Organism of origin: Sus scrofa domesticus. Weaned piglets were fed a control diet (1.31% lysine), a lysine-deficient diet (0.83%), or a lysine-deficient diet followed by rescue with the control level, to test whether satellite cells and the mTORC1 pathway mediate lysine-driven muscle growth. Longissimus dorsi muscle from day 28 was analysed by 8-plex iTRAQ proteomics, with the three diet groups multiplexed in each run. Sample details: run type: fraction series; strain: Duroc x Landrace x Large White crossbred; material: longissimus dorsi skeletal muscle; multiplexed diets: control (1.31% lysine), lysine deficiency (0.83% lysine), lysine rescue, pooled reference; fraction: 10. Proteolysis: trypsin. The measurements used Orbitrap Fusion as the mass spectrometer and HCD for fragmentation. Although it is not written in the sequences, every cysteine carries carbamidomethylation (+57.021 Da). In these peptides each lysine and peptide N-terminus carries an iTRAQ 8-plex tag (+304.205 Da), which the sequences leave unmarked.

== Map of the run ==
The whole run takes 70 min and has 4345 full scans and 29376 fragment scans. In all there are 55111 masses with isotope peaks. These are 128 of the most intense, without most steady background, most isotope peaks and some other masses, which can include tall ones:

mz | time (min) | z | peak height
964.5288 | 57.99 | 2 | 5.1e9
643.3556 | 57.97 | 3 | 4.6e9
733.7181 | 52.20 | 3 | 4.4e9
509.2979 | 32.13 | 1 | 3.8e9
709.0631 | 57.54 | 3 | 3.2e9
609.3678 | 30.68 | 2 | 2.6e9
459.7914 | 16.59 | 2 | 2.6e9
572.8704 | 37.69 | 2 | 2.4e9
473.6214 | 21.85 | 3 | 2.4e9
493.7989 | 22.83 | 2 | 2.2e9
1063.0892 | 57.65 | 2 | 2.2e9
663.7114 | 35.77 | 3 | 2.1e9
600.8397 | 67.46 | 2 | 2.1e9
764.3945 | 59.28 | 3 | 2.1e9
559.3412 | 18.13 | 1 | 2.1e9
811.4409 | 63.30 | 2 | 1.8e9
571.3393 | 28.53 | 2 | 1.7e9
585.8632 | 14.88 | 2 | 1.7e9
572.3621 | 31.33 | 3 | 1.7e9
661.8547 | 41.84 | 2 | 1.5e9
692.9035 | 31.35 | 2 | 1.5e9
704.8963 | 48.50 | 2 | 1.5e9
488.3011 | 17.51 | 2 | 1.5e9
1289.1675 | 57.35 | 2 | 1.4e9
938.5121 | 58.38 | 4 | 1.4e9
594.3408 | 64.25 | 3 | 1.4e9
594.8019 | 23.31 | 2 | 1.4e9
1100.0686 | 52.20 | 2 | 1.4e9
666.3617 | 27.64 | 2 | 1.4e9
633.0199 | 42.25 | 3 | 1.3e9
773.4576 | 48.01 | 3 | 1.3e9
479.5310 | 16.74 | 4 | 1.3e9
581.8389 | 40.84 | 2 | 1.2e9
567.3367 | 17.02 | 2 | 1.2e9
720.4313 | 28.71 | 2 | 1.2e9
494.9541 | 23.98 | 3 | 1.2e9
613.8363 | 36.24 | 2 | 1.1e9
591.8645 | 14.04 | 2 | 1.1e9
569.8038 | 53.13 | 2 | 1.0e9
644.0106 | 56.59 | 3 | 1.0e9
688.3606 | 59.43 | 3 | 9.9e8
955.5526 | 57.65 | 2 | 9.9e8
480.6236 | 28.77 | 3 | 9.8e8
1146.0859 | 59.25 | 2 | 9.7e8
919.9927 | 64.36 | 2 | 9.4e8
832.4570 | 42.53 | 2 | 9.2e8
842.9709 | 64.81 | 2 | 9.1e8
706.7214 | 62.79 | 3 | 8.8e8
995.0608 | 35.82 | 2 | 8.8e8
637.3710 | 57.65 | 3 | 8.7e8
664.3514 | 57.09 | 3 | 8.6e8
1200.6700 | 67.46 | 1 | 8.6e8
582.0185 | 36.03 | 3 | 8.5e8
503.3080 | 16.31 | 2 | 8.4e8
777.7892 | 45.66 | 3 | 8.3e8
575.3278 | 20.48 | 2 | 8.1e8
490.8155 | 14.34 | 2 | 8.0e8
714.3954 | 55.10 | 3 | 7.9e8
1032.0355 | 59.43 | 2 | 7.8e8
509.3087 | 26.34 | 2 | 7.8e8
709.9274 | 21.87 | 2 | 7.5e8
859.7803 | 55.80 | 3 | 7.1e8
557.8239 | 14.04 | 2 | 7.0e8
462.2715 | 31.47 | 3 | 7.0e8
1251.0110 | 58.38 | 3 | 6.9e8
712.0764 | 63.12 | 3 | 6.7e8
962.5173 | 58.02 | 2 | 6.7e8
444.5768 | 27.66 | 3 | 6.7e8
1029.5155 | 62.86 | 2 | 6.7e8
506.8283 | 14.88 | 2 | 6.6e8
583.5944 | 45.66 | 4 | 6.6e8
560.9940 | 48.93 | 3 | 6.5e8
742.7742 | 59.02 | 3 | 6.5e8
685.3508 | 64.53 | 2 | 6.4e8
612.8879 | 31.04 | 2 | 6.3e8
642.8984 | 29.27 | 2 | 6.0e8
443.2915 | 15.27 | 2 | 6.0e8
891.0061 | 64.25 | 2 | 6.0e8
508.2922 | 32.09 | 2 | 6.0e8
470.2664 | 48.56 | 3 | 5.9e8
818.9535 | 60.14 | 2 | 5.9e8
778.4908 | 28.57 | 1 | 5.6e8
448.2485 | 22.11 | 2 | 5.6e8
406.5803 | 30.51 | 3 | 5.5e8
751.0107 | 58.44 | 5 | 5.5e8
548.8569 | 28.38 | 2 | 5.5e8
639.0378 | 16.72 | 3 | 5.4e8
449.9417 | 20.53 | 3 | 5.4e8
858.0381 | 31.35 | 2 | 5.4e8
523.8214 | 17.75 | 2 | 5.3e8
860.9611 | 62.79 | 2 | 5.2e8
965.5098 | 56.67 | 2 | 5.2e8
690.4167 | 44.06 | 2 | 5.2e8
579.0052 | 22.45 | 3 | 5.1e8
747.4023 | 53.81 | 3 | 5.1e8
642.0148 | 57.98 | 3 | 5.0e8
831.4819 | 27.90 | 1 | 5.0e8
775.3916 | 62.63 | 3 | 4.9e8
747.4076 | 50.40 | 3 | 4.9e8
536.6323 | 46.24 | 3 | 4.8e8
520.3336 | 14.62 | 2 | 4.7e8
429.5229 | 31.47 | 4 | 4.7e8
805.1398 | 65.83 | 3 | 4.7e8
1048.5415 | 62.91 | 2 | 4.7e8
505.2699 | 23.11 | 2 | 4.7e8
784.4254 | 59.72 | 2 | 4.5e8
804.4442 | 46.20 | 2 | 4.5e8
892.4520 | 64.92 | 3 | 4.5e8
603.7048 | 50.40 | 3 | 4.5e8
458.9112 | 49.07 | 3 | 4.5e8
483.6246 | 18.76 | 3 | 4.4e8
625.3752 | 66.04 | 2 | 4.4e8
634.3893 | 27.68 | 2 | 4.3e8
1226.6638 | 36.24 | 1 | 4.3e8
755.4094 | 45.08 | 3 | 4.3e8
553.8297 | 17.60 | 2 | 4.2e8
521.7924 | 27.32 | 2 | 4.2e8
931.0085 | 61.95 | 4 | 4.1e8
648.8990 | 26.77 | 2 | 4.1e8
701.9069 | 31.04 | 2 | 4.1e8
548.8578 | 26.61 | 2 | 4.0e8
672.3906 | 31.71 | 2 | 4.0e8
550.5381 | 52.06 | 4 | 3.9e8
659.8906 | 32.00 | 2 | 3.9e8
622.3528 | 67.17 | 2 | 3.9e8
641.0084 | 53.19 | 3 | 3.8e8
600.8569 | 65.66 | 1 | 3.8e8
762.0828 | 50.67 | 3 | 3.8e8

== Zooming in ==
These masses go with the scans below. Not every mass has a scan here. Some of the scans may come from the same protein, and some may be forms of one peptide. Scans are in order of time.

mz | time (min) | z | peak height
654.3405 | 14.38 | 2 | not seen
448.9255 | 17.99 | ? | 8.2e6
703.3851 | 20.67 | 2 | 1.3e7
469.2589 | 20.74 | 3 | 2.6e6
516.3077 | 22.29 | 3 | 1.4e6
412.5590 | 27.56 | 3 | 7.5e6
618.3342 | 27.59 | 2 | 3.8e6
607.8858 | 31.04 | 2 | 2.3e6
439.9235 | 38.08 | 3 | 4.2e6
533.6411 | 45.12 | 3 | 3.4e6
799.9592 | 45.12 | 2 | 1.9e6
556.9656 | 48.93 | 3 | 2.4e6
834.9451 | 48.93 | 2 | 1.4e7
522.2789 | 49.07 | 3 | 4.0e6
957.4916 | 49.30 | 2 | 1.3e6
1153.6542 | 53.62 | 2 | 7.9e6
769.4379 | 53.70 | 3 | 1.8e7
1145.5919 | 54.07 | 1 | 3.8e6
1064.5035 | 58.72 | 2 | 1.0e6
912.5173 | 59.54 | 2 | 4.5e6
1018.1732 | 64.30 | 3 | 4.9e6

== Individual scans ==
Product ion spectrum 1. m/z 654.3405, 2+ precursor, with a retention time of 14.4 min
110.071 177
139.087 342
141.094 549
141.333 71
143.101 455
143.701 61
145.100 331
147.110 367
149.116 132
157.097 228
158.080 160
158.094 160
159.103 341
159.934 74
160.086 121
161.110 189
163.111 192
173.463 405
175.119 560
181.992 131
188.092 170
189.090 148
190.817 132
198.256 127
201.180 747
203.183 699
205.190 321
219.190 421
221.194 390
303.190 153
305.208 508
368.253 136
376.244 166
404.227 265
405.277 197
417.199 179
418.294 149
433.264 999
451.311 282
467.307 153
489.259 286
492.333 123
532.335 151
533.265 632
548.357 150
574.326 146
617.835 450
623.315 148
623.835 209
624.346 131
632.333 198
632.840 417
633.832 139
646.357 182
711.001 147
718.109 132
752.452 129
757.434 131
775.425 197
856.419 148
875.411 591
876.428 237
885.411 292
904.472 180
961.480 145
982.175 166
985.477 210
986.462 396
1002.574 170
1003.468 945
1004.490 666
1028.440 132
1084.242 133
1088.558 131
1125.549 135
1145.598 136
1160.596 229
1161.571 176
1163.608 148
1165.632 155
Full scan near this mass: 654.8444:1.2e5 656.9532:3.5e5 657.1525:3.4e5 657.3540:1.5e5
Peptide candidates:
* QVQDETQR [95%]
Source protein: Plectin (A0A8D0NHE9)
Assigned peaks: y1 +R 175.119; y3 +TQ 404.227; y4 +E 533.265; y7 +VQD 875.411; b1 +Q 433.264; b2 +V 532.335; b4 +QD 775.425; b5 +E 904.472; y1-NH3 158.094; a1 405.277

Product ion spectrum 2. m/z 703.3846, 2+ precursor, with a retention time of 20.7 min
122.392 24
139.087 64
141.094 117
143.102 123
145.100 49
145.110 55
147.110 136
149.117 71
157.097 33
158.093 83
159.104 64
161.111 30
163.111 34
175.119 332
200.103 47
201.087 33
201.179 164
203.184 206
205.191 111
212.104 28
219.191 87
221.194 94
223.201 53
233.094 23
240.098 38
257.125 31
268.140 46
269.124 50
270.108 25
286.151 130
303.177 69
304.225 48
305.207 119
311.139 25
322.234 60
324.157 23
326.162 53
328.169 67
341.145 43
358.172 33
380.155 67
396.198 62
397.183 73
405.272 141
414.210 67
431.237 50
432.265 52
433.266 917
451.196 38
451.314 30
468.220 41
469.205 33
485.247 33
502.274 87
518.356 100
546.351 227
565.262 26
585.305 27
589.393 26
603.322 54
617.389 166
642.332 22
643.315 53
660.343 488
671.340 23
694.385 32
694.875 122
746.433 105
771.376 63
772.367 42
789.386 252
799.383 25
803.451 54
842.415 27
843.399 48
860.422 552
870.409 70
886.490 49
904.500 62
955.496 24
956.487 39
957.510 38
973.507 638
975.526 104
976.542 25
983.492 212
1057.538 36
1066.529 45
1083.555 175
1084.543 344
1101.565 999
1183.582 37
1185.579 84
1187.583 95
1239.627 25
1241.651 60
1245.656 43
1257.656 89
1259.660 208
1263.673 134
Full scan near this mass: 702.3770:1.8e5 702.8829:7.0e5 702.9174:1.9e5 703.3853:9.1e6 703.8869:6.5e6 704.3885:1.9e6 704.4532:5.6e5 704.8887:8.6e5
Peptide candidates:
* QLAEGTAQQR [99%]
Source protein: Plectin (A0A8D0NHE9)
Assigned peaks: y1 +R 175.119; y2 +Q 303.177; y3 +Q 431.237; y4 +A 502.274; y5 +T 603.322; y6 +G 660.343; y7 +E 789.386; y8 +A 860.422; y9 +L 973.507; b1 +Q 433.266; b2 +L 546.351; b3 +A 617.389; b4 +E 746.433; b5 +G 803.451; b6 +T 904.500; b7 +A 975.526; y1-NH3 158.093; y2-NH3 286.151; y3-NH3 414.210; y4-NH3 485.247; y5-H2O 585.305; y6-H2O 642.332; y6-NH3 643.315; y7-H2O 771.376; y7-NH3 772.367; y8-H2O 842.415; y8-NH3 843.399; y9-H2O 955.496; y9-NH3 956.487; b6-H2O 886.490; a1 405.272; a2 518.356; a3 589.393; prec-H2O^2+ 694.385; prec-NH3^2+ 694.875; internal AQ 200.103; internal AE 201.087; internal QQ 257.125; internal GTAQ 358.172

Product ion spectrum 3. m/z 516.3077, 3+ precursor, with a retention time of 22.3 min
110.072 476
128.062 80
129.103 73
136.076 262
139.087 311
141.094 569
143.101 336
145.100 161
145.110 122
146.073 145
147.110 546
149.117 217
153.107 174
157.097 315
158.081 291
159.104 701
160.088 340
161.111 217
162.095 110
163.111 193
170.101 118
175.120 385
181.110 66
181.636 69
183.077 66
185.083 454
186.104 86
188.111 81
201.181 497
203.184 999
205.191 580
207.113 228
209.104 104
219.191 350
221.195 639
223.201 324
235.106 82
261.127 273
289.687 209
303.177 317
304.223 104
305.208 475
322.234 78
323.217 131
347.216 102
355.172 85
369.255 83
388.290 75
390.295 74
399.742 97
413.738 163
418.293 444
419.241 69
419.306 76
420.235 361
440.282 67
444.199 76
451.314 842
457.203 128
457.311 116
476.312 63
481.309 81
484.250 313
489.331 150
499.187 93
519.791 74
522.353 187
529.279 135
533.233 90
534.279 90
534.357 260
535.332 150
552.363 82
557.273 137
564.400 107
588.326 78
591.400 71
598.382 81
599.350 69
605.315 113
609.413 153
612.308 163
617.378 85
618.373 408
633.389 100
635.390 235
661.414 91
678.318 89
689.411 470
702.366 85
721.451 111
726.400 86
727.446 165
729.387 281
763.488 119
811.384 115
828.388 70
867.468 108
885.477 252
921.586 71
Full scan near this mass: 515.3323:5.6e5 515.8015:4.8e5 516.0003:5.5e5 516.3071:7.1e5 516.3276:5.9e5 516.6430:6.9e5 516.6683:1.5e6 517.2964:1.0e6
Peptide candidates:
* LAEAHAQAK [99%]
Source protein: Plectin (A0A8D0NHE9)
Assigned peaks: y1 +K 451.314; y2 +A 522.353; y4 +AQ 721.451; b1 +L 418.293; b2 +A 489.331; b3 +E 618.373; b4 +A 689.411; b5^2+ +H 413.738; y3-NH3 633.389; a1 390.295; a4 661.414; Imm-H 110.072

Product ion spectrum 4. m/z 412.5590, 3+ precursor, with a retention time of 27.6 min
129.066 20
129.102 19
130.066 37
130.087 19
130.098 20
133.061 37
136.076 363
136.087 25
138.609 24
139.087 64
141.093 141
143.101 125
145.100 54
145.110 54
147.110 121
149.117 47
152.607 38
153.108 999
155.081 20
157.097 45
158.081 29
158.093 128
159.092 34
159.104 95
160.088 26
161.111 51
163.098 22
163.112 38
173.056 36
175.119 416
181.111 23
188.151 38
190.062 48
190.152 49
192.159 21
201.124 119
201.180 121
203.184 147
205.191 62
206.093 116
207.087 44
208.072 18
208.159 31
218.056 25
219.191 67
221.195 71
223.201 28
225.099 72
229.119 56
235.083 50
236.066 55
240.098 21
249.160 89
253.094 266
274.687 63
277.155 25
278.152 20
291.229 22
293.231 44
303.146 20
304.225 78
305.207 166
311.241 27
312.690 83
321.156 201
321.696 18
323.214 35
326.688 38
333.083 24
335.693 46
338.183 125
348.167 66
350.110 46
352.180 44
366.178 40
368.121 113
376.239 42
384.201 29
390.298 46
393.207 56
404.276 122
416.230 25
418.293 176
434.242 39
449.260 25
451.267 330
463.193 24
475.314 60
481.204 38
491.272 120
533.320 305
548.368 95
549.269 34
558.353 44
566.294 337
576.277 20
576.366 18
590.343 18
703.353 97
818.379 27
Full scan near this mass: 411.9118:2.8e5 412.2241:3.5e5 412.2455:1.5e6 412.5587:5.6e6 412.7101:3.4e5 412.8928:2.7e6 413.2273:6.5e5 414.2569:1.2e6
Peptide candidates:
* IDHDLYR [99%]
Source protein: Plectin (A0A8D0NHE9)
Assigned peaks: y1 +R 175.119; y2 +Y 338.183; y3 +L 451.267; y4 +D 566.294; y5 +H 703.353; y5^2+ 352.180; y6 +D 818.379; b1 +I 418.293; b2 +D 533.320; b3^2+ +H 335.693; b4^2+ +D 393.207; y1-NH3 158.093; y2-NH3 321.156; y3-NH3 434.242; y4-NH3 549.269; b3-H2O^2+ 326.688; b4-H2O^2+ 384.201; a1 390.298; internal HDL 366.178; internal DHD 368.121; internal DHDL 481.204; Imm-Y 136.076

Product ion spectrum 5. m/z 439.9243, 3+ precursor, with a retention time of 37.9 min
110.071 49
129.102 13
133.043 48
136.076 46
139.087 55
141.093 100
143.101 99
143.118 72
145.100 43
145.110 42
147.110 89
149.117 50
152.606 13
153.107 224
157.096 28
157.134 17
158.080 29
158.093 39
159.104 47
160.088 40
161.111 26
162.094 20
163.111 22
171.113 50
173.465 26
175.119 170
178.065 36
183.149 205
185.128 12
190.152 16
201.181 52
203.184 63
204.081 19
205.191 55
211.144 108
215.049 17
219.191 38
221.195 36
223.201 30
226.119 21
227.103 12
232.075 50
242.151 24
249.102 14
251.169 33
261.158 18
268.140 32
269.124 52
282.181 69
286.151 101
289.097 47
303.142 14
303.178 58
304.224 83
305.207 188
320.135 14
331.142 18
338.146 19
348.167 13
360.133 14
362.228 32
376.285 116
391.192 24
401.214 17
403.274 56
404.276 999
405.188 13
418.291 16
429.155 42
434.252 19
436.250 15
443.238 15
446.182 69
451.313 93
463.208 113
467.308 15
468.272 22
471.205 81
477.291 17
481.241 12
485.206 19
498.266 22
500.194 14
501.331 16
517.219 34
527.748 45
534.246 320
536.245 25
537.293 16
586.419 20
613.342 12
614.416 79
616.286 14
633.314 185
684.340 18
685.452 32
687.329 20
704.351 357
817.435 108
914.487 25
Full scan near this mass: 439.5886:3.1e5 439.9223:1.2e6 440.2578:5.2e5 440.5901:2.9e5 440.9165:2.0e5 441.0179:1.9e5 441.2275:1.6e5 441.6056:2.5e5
Peptide candidates:
* VPLAVACQR [99%]
Source protein: Plectin (A0A8D0NHE9)
Assigned peaks: y1 +R 175.119; y2 +Q 303.178; y3 +C 463.208; y4 +A 534.246; y5 +V 633.314; y6 +A 704.351; y7 +L 817.435; y8 +P 914.487; b1 +V 404.276; b2 +P 501.331; b3 +L 614.416; b4 +A 685.452; y1-NH3 158.093; y2-NH3 286.151; y3-NH3 446.182; y4-NH3 517.219; y5-NH3 616.286; y6-NH3 687.329; a1 376.285; a3 586.419; prec-NH3^3+ 434.252; internal AV-CO 143.118; internal LA-CO 157.134; internal AV 171.113; internal PL-CO 183.149; internal LA 185.128; internal AC-CO 204.081; internal PL 211.144; internal AC 232.075; internal AVA 242.151; internal PLA 282.181; internal CQ 289.097; internal VAC 331.142; internal ACQ 360.133; Imm-C(cam) 133.043

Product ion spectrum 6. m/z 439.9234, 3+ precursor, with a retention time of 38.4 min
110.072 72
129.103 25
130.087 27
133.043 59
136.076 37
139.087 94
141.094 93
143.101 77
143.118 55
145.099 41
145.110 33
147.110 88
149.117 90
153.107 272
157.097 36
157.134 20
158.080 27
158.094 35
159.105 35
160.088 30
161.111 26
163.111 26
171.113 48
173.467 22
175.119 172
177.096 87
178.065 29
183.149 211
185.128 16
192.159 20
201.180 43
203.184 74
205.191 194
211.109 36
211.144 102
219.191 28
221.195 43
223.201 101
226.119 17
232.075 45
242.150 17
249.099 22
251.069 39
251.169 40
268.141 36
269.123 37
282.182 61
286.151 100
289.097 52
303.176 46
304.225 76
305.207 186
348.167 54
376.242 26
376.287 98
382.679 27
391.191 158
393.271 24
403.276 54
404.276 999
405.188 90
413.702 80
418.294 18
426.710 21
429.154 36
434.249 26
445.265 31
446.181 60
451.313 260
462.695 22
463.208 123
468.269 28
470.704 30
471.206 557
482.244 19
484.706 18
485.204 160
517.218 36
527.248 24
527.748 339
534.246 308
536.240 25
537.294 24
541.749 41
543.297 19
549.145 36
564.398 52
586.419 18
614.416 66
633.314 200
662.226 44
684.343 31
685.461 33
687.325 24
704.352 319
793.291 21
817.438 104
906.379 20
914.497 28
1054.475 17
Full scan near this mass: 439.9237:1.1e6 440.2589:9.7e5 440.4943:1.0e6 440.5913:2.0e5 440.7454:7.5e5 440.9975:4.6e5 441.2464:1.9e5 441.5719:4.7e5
The same precursor as scan 5 and at about the same time. Recurring here: that scan's y1, y2, y3, y4, y5, y6, y7 and y8.
Peptide candidates:
* VPLAVACQR [99%]
Source protein: Plectin (A0A8D0NHE9)
Assigned peaks: y1 +R 175.119; y2 +Q 303.176; y3 +C 463.208; y4 +A 534.246; y5 +V 633.314; y6 +A 704.352; y7 +L 817.438; y8 +P 914.497; b1 +V 404.276; b3 +PL 614.416; b4 +A 685.461; y1-NH3 158.094; y2-NH3 286.151; y3-NH3 446.181; y4-NH3 517.218; y6-NH3 687.325; a1 376.287; a3 586.419; prec-NH3^3+ 434.249; internal AVA 242.150; internal PLA 282.182; Imm-C(cam) 133.043

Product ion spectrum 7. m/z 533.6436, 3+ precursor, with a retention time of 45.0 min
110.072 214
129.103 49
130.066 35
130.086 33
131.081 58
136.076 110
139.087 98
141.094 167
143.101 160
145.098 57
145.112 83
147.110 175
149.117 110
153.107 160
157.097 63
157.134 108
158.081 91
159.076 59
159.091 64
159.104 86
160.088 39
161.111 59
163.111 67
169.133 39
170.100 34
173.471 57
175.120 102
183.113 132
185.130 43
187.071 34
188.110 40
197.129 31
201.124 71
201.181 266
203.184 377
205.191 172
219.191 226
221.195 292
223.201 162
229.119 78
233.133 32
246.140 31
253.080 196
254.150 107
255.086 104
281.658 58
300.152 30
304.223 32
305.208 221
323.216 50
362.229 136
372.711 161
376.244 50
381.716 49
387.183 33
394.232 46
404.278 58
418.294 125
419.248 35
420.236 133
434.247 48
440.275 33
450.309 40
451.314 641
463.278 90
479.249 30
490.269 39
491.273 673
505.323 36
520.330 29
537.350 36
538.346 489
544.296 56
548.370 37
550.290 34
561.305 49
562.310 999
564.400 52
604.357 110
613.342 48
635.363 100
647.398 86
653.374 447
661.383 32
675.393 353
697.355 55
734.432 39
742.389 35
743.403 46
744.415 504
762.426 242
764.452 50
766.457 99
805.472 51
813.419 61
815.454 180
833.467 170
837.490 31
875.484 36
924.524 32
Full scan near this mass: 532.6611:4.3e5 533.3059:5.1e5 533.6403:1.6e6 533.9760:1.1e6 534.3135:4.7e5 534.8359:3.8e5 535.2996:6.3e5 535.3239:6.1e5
Peptide candidates:
* GEALSALDSK [99%]
Source protein: Vesicle-trafficking protein SEC22b (SEC22B, A0A0B8RSA5)
Assigned peaks: y1 +K 451.314; y2 +S 538.346; y3 +D 653.374; y4 +L 766.457; y5 +A 837.490; y5^2+ 419.248; y6 +S 924.524; b1 +G 362.229; b2 +E 491.273; b3 +A 562.310; b4 +L 675.393; b5 +S 762.426; b6 +A 833.467; y2-H2O 520.330; y3-H2O 635.363; b3-H2O 544.296; b5-H2O 744.415; b6-H2O 815.454; a2 463.278; a4 647.398; a5 734.432; a6 805.472; internal SA-CO 131.081; internal SA 159.076; internal LD 229.119; internal ALD 300.152; internal SALD 387.183; cleaved tag 305.208

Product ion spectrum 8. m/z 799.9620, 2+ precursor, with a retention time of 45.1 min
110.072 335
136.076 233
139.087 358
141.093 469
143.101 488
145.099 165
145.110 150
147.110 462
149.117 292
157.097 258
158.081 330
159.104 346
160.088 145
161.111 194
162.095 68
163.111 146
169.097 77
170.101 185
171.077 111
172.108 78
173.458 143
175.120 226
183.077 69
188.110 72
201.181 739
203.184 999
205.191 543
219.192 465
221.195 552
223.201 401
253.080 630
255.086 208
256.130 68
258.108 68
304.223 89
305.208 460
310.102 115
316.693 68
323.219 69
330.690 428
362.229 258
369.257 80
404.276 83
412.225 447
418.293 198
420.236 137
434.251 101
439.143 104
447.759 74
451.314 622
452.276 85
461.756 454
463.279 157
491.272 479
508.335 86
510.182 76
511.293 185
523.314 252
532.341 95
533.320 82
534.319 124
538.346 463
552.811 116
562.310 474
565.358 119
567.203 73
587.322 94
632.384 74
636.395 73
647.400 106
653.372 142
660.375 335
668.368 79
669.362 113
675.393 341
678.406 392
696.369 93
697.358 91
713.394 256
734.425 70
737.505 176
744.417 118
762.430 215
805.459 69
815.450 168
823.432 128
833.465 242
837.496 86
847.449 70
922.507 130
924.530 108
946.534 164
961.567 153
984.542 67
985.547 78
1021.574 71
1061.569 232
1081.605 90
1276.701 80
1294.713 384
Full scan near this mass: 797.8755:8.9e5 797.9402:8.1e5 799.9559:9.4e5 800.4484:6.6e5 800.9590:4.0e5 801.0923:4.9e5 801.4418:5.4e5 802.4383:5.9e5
The same neutral mass as scan 7, in a different charge state and at about the same time. Recurring here: that scan's b4, b5, b6, y1, y2, y3, y5 and y6.
Peptide candidates:
* GEALSALDSK [99%]
Source protein: Vesicle-trafficking protein SEC22b (SEC22B, A0A0B8RSA5)
Assigned peaks: y1 +K 451.314; y2 +S 538.346; y3 +D 653.372; y5 +AL 837.496; y6 +S 924.530; b1 +G 362.229; b2 +E 491.272; b3 +A 562.310; b4 +L 675.393; b5 +S 762.430; b6 +A 833.465; b7 +L 946.534; b8 +D 1061.569; b5-H2O 744.417; b6-H2O 815.450; a2 463.279; a3 534.319; a4 647.400; a5 734.425; cleaved tag 305.208

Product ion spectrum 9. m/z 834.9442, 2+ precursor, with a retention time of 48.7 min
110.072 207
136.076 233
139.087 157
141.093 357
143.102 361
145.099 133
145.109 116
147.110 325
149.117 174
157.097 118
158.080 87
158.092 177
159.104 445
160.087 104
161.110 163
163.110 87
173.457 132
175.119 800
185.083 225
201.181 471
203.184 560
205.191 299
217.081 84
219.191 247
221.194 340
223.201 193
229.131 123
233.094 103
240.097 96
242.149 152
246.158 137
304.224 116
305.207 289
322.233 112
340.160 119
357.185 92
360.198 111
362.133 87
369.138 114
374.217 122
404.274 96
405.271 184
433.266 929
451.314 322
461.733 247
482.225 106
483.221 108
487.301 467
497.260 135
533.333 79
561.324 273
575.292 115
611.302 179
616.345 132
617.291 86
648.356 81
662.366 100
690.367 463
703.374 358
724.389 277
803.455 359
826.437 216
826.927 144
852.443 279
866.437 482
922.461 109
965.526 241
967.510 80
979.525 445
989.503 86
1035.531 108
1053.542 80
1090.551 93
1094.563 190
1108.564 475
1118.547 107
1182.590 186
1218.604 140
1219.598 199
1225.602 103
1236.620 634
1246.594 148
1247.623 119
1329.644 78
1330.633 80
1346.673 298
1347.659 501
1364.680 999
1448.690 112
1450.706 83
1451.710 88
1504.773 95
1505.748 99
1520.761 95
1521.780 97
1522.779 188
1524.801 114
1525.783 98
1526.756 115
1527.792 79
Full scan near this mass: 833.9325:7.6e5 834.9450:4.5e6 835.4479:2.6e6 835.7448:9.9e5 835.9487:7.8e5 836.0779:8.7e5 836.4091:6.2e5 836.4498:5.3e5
Peptide candidates:
* QQELYSELQAR [99%]
Source protein: Plectin (A0A8D0NHE9)
Assigned peaks: y1 +R 175.119; y2 +A 246.158; y3 +Q 374.217; y4 +L 487.301; y5 +E 616.345; y6 +S 703.374; y7 +Y 866.437; y8 +L 979.525; y9 +E 1108.564; y10 +Q 1236.620; b1 +Q 433.266; b2 +Q 561.324; b3 +E 690.367; b4 +L 803.455; b6 +YS 1053.542; b7 +E 1182.590; y1-NH3 158.092; y2-NH3 229.131; y3-NH3 357.185; y9-H2O 1090.551; y10-H2O 1218.604; y10-NH3 1219.598; b6-H2O 1035.531; a1 405.271; a2 533.333; a3 662.366; prec-NH3^2+ 826.437; Imm-Y 136.076

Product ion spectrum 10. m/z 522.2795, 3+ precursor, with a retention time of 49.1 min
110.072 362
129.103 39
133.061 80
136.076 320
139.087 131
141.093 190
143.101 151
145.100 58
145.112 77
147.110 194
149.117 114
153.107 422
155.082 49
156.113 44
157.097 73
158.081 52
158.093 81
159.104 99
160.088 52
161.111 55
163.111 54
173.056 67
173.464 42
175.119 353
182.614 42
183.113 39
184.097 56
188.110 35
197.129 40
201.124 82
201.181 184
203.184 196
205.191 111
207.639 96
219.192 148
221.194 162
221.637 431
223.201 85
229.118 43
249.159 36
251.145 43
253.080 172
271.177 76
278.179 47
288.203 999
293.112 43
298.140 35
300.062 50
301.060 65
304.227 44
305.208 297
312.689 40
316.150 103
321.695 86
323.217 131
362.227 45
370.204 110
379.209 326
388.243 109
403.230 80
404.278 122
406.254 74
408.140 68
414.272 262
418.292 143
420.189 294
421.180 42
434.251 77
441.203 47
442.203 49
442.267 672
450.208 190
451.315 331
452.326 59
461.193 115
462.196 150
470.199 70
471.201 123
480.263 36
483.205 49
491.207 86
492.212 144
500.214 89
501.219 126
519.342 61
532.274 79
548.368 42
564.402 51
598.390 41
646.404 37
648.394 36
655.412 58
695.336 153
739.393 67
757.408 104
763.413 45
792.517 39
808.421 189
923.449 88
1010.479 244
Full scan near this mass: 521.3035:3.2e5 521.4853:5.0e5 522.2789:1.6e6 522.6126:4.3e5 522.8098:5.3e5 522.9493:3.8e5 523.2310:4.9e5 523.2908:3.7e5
Peptide candidates:
* HISDLYEDLR [99%]
Source protein: Plectin (A0A8D0NHE9)
Assigned peaks: y1 +R 175.119; y2 +L 288.203; y3 +D 403.230; y4 +E 532.274; y5 +Y 695.336; y6 +L 808.421; y7 +D 923.449; y8 +S 1010.479; b1 +H 442.267; b1^2+ 221.637; b2^2+ +I 278.179; b3^2+ +S 321.695; b4 +D 757.408; b4^2+ 379.209; y1-NH3 158.093; y2-NH3 271.177; b3-H2O^2+ 312.689; b4-H2O 739.393; b4-H2O^2+ 370.204; a1 414.272; internal IS-H2O 183.113; internal IS 201.124; internal DL 229.118; internal YE 293.112; internal ISD-H2O 298.140; internal ISD 316.150; internal YED 408.140; Imm-H 110.072; Imm-Y 136.076

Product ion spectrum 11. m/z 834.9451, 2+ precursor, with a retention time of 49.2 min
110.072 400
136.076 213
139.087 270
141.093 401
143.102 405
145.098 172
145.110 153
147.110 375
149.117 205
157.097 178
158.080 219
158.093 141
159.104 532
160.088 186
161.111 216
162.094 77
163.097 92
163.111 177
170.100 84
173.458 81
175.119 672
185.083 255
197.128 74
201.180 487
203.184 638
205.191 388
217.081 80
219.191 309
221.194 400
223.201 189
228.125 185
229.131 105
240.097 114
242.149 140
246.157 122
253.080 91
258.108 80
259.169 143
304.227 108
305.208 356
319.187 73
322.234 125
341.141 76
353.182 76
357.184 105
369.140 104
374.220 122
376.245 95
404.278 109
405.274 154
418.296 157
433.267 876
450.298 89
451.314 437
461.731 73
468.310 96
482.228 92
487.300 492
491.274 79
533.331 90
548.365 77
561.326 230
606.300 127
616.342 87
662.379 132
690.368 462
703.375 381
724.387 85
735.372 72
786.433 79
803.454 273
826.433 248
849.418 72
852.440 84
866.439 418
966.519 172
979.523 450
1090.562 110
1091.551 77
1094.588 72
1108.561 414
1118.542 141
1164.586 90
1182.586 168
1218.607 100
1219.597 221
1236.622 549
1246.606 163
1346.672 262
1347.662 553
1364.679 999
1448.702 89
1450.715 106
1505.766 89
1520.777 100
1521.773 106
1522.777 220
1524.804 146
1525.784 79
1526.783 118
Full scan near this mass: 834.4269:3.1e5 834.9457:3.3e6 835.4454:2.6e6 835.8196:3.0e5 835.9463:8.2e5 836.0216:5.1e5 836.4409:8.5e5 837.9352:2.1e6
Same precursor as scan 9. Recurring here: scan 9's y3, y4, y5, y6, y7, y8, y9 and y10.
Peptide candidates:
* QQELYSELQAR [99%]
Source protein: Plectin (A0A8D0NHE9)
Assigned peaks: y1 +R 175.119; y2 +A 246.157; y3 +Q 374.220; y4 +L 487.300; y5 +E 616.342; y6 +S 703.375; y7 +Y 866.439; y8 +L 979.523; y9 +E 1108.561; y10 +Q 1236.622; b1 +Q 433.267; b2 +Q 561.326; b3 +E 690.368; b4 +L 803.454; b5 +Y 966.519; b7 +SE 1182.586; y1-NH3 158.093; y2-NH3 229.131; y3-NH3 357.184; y7-NH3 849.418; y9-H2O 1090.562; y9-NH3 1091.551; y10-H2O 1218.607; y10-NH3 1219.597; b4-NH3 786.433; b7-H2O 1164.586; a1 405.274; a2 533.331; a3 662.379; prec-NH3^2+ 826.433; Imm-Y 136.076

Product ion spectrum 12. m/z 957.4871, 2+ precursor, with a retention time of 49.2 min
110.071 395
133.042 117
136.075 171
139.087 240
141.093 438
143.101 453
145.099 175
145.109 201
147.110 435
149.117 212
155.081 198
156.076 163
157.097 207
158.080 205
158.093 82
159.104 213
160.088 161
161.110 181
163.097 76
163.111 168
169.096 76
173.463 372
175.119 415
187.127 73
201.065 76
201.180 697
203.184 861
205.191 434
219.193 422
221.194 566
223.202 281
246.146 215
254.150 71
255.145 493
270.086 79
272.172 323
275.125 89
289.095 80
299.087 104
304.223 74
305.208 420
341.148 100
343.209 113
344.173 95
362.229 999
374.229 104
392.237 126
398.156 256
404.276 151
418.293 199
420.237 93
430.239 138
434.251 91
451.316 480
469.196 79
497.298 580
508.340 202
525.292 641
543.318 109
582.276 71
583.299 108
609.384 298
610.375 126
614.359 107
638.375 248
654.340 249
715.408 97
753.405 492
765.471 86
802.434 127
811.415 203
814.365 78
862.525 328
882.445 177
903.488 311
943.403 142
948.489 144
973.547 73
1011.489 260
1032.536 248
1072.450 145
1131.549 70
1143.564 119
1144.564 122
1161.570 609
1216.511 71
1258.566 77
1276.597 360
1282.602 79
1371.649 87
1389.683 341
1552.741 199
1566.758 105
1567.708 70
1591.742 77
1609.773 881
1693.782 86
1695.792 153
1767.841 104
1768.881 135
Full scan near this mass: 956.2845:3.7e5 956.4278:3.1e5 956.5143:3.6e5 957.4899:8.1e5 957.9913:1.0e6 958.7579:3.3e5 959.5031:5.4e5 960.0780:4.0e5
Peptide candidates:
* GYLDEETSTALSAPR [99%]
Source protein: Plectin (A0A8D0NHE9)
Assigned peaks: y1 +R 175.119; y2 +P 272.172; y3 +A 343.209; y4 +S 430.239; y5 +L 543.318; y6 +A 614.359; y7 +T 715.408; y8 +S 802.434; y9 +T 903.488; y10 +E 1032.536; y11 +E 1161.570; y12 +D 1276.597; y13 +L 1389.683; y14 +Y 1552.741; b1 +G 362.229; b2 +Y 525.292; b3 +L 638.375; b4 +D 753.405; b5 +E 882.445; b6 +E 1011.489; b10 1371.649; y1-NH3 158.093; y2-NH3 255.145; y11-H2O 1143.564; y12-H2O 1258.566; b9-H2O 1282.602; a2 497.298; a3 610.375; prec-H2O^2+ 948.489; Imm-Y 136.075; y11-H2O iso1 1144.564

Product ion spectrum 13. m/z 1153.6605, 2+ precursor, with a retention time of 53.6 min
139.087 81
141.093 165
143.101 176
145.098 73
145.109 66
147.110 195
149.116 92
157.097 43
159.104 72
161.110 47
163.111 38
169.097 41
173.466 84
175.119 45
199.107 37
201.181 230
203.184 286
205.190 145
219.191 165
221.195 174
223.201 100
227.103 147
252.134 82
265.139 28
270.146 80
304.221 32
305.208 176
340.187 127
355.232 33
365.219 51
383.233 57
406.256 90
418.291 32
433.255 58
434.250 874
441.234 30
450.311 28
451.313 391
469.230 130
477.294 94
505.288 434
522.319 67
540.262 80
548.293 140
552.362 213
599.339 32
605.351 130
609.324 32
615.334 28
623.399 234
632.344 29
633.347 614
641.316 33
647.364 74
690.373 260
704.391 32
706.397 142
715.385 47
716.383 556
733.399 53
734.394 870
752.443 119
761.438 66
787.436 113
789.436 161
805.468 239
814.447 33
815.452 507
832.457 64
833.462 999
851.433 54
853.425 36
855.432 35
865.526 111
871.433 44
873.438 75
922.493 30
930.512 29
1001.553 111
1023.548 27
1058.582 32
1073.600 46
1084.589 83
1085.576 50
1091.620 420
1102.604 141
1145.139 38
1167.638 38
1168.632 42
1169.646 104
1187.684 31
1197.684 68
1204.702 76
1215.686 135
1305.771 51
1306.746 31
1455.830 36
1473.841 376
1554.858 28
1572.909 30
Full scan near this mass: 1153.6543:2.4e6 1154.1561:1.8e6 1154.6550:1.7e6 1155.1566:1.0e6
Peptide candidates:
* EAQTVPATLPELEATK [99%]
Source protein: Plectin (A0A8D0NHE9)
Assigned peaks: y1 +K 451.313; y2 +T 552.362; y3 +A 623.399; y4 +E 752.443; y5 +L 865.526; y7 +PE 1091.620; y8 +L 1204.702; y11 +PAT 1473.841; y12 +V 1572.909; b1 +E 434.250; b2 +A 505.288; b3 +Q 633.347; b4 +T 734.394; b5 +V 833.462; b6 +P 930.512; b7 +A 1001.553; b8 +T 1102.604; b9 +L 1215.686; b12 +PEL 1554.858; y7-H2O 1073.600; y8-NH3 1187.684; y11-H2O 1455.830; b3-H2O 615.334; b4-H2O 716.383; b5-H2O 815.452; b8-H2O 1084.589; b8-NH3 1085.576; b9-H2O 1197.684; a1 406.256; a2 477.294; a3 605.351; a4 706.397; a5 805.468; prec-NH3^2+ 1145.139; internal PA 169.097; internal PE-CO 199.107; internal PE 227.103; internal LPE 340.187; internal TLPE 441.234; internal PELE 469.230; internal PELEA 540.262; internal PATLPE 609.324

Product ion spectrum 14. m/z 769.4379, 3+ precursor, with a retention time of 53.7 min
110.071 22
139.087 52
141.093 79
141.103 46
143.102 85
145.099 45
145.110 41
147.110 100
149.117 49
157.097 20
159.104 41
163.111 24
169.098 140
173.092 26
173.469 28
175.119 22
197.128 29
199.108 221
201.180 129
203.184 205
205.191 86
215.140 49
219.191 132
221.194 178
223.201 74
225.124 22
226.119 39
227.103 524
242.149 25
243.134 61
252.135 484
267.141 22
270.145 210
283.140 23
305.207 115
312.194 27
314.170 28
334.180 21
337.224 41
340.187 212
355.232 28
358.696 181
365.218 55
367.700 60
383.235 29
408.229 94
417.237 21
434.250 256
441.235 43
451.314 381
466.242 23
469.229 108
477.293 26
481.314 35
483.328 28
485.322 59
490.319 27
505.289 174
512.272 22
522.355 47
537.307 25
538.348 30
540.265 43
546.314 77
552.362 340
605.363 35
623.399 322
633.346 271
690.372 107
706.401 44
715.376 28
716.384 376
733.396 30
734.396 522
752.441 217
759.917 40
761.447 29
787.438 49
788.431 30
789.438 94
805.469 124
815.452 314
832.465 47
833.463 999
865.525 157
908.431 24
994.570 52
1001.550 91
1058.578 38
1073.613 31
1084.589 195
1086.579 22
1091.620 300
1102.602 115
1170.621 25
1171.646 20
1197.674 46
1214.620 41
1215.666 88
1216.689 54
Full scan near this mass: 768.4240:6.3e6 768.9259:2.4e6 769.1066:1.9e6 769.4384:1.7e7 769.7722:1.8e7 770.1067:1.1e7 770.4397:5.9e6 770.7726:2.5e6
The same neutral mass as scan 13, at another charge and at about the same time. Shared peaks include that scan's b7, b8, y1, y2, y3, y4, y5 and y7.
Peptide candidates:
* EAQTVPATLPELEATK [99%]
Source protein: Plectin (A0A8D0NHE9)
Assigned peaks: y1 +K 451.314; y2 +T 552.362; y3 +A 623.399; y4 +E 752.441; y5 +L 865.525; y6 +E 994.570; y7 +P 1091.620; y7^2+ 546.314; b1 +E 434.250; b2 +A 505.289; b3 +Q 633.346; b4 +T 734.396; b5 +V 833.463; b7 +PA 1001.550; b8 +T 1102.602; y7-H2O 1073.613; y7-H2O^2+ 537.307; b4-H2O 716.384; b5-H2O 815.452; b8-H2O 1084.589; b9-H2O 1197.674; a2 477.293; a4 706.401; a5 805.469; internal PA-CO 141.103; internal PA 169.098; internal AT 173.092; internal VP 197.128; internal PE-CO 199.108; internal EL-H2O 225.124; internal PE 227.103; internal EL 243.134; internal PAT-H2O 252.135; internal PAT 270.145; internal LEA 314.170; internal LPE 340.187; internal TLPE 441.235; internal PELE 469.229; internal PELEA 540.265

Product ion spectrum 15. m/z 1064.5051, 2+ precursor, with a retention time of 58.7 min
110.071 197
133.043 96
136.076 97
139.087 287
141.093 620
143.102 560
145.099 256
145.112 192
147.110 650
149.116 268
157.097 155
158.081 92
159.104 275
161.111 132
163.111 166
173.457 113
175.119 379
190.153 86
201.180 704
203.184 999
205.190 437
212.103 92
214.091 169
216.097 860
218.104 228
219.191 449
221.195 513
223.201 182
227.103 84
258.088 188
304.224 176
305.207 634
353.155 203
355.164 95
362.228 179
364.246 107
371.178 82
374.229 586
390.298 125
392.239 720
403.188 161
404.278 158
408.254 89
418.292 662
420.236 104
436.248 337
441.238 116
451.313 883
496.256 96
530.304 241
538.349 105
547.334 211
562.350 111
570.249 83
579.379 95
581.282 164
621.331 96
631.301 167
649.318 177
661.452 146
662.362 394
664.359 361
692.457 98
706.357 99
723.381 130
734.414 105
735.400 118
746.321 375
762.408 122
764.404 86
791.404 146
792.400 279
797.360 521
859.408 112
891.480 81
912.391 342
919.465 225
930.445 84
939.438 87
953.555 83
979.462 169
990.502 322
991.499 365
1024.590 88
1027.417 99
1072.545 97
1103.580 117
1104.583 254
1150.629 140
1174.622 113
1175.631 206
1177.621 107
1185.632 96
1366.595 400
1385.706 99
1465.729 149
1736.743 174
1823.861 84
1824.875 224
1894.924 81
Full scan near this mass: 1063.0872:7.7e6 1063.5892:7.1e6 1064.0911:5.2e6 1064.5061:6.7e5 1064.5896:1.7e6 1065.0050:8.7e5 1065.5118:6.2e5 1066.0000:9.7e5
Peptide candidates:
* SPCIPEIDDSEFCVR [85%]
Source protein: Proteasome assembly chaperone 2 (A0A480JBX5)
Assigned peaks: y1 +R 175.119; y4 +FCV 581.282; y6 +SE 797.360; y7 +D 912.391; y8 +D 1027.417; y11 +PEI 1366.595; y14 +PCI 1736.743; b1 +S 392.239; b3 +PC 649.318; b4 +I 762.408; a1 364.246; a3 621.331; a4 734.414; Imm-C(cam) 133.043
Further peaks fit a co-eluting peptide: IEDEQALAMQLQK, 2+, precursor 1063.09. Ions: b2 547.334; b3 662.362; y3 692.457; b4 791.404; b5 919.465; b6 990.502; b7 1103.580; b8 1174.622

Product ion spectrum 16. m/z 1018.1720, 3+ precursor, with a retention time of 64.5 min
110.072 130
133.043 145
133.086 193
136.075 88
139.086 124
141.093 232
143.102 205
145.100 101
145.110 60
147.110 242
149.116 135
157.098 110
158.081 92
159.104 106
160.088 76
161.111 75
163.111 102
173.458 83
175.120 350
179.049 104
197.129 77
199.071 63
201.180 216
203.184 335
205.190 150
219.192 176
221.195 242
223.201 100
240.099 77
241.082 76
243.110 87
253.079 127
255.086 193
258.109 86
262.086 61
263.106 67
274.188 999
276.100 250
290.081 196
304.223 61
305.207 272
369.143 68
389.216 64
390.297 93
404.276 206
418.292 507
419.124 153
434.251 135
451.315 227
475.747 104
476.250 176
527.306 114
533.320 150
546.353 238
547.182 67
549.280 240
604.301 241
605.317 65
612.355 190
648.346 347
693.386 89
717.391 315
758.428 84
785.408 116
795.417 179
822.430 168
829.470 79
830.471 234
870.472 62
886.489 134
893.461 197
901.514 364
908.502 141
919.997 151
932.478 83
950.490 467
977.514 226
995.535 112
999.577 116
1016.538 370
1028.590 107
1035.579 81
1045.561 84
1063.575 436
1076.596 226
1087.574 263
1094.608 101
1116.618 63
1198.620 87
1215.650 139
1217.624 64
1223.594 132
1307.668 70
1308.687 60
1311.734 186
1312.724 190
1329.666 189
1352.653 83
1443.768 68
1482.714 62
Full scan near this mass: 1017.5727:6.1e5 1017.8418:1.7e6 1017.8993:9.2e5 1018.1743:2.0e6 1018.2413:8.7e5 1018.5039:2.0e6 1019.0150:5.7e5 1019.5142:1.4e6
Peptide candidates:
* LQM(+15.99)EAGLCEEQLNQADALLQSDVR selected as M+1 [98%]
Source protein: Plectin (A0A8D0NHE9)
Assigned peaks: y1 +R 175.120; y2 +V 274.188; y3 +D 389.216; y4 +S 476.250; y5 +Q 604.301; y6 +L 717.391; y7 +L 830.471; y8 +A 901.514; y9 +D 1016.538; y10 +A 1087.574; y11 +Q 1215.650; y12 +N 1329.666; b1 +L 418.292; b2 +Q 546.353; b3 +M(+15.99) 693.386; b4 +E 822.430; b5 +A 893.461; b6 +G 950.490; b7 +L 1063.575; b8 +C 1223.594; b9 +E 1352.653; y11-NH3 1198.620; b5-CH4SO 829.470; b6-CH4SO 886.489; b6-H2O 932.478; b7-CH4SO 999.577; b7-H2O 1045.561; a1 390.297; a7 1035.579; internal EAG-H2O 240.099; internal EAG 258.109; internal CEE 419.124; internal CEEQ 547.182; Imm-C(cam) 133.043

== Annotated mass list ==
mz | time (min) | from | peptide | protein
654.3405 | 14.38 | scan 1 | QVQDETQR | Plectin (A0A8D0NHE9)
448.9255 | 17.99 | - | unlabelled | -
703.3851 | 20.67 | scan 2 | QLAEGTAQQR | Plectin (A0A8D0NHE9)
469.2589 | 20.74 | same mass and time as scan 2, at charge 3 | QLAEGTAQQR | Plectin (A0A8D0NHE9)
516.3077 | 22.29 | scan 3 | LAEAHAQAK | Plectin (A0A8D0NHE9)
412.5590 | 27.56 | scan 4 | IDHDLYR | Plectin (A0A8D0NHE9)
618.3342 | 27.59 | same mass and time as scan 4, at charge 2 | IDHDLYR | Plectin (A0A8D0NHE9)
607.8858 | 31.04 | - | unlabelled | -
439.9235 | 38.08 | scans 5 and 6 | VPLAVACQR | Plectin (A0A8D0NHE9)
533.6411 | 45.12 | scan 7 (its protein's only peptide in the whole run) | GEALSALDSK | SEC22B (rests on one peptide)
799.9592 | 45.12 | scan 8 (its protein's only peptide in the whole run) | GEALSALDSK | SEC22B (rests on one peptide)
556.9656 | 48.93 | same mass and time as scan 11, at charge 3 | QQELYSELQAR | Plectin (A0A8D0NHE9)
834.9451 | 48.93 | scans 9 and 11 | QQELYSELQAR | Plectin (A0A8D0NHE9)
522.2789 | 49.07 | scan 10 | HISDLYEDLR | Plectin (A0A8D0NHE9)
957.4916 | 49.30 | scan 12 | GYLDEETSTALSAPR | Plectin (A0A8D0NHE9)
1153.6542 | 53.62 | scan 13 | EAQTVPATLPELEATK | Plectin (A0A8D0NHE9)
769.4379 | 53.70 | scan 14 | EAQTVPATLPELEATK | Plectin (A0A8D0NHE9)
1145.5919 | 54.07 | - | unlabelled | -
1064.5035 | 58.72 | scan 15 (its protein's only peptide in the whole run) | SPCIPEIDDSEFCVR | Proteasome assembly chaperone 2 (A0A480JBX5) (rests on one peptide)
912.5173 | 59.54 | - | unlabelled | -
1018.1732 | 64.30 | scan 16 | LQM(+15.99)EAGLCEEQLNQADALLQSDVR selected as M+1 | Plectin (A0A8D0NHE9)

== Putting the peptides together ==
- Scans 1, 2, 3, 4, 5, 6, 9, 10, 11, 12, 13, 14 and 16: 10 peptides of Plectin (A0A8D0NHE9). These scans cover residues 862-871, 1201-1224, 1876-1891, 2137-2145, 2264-2271, 2461-2470, 3751-3757, 3920-3934, 3980-3990 and 4242-4250 of its 5470 residues.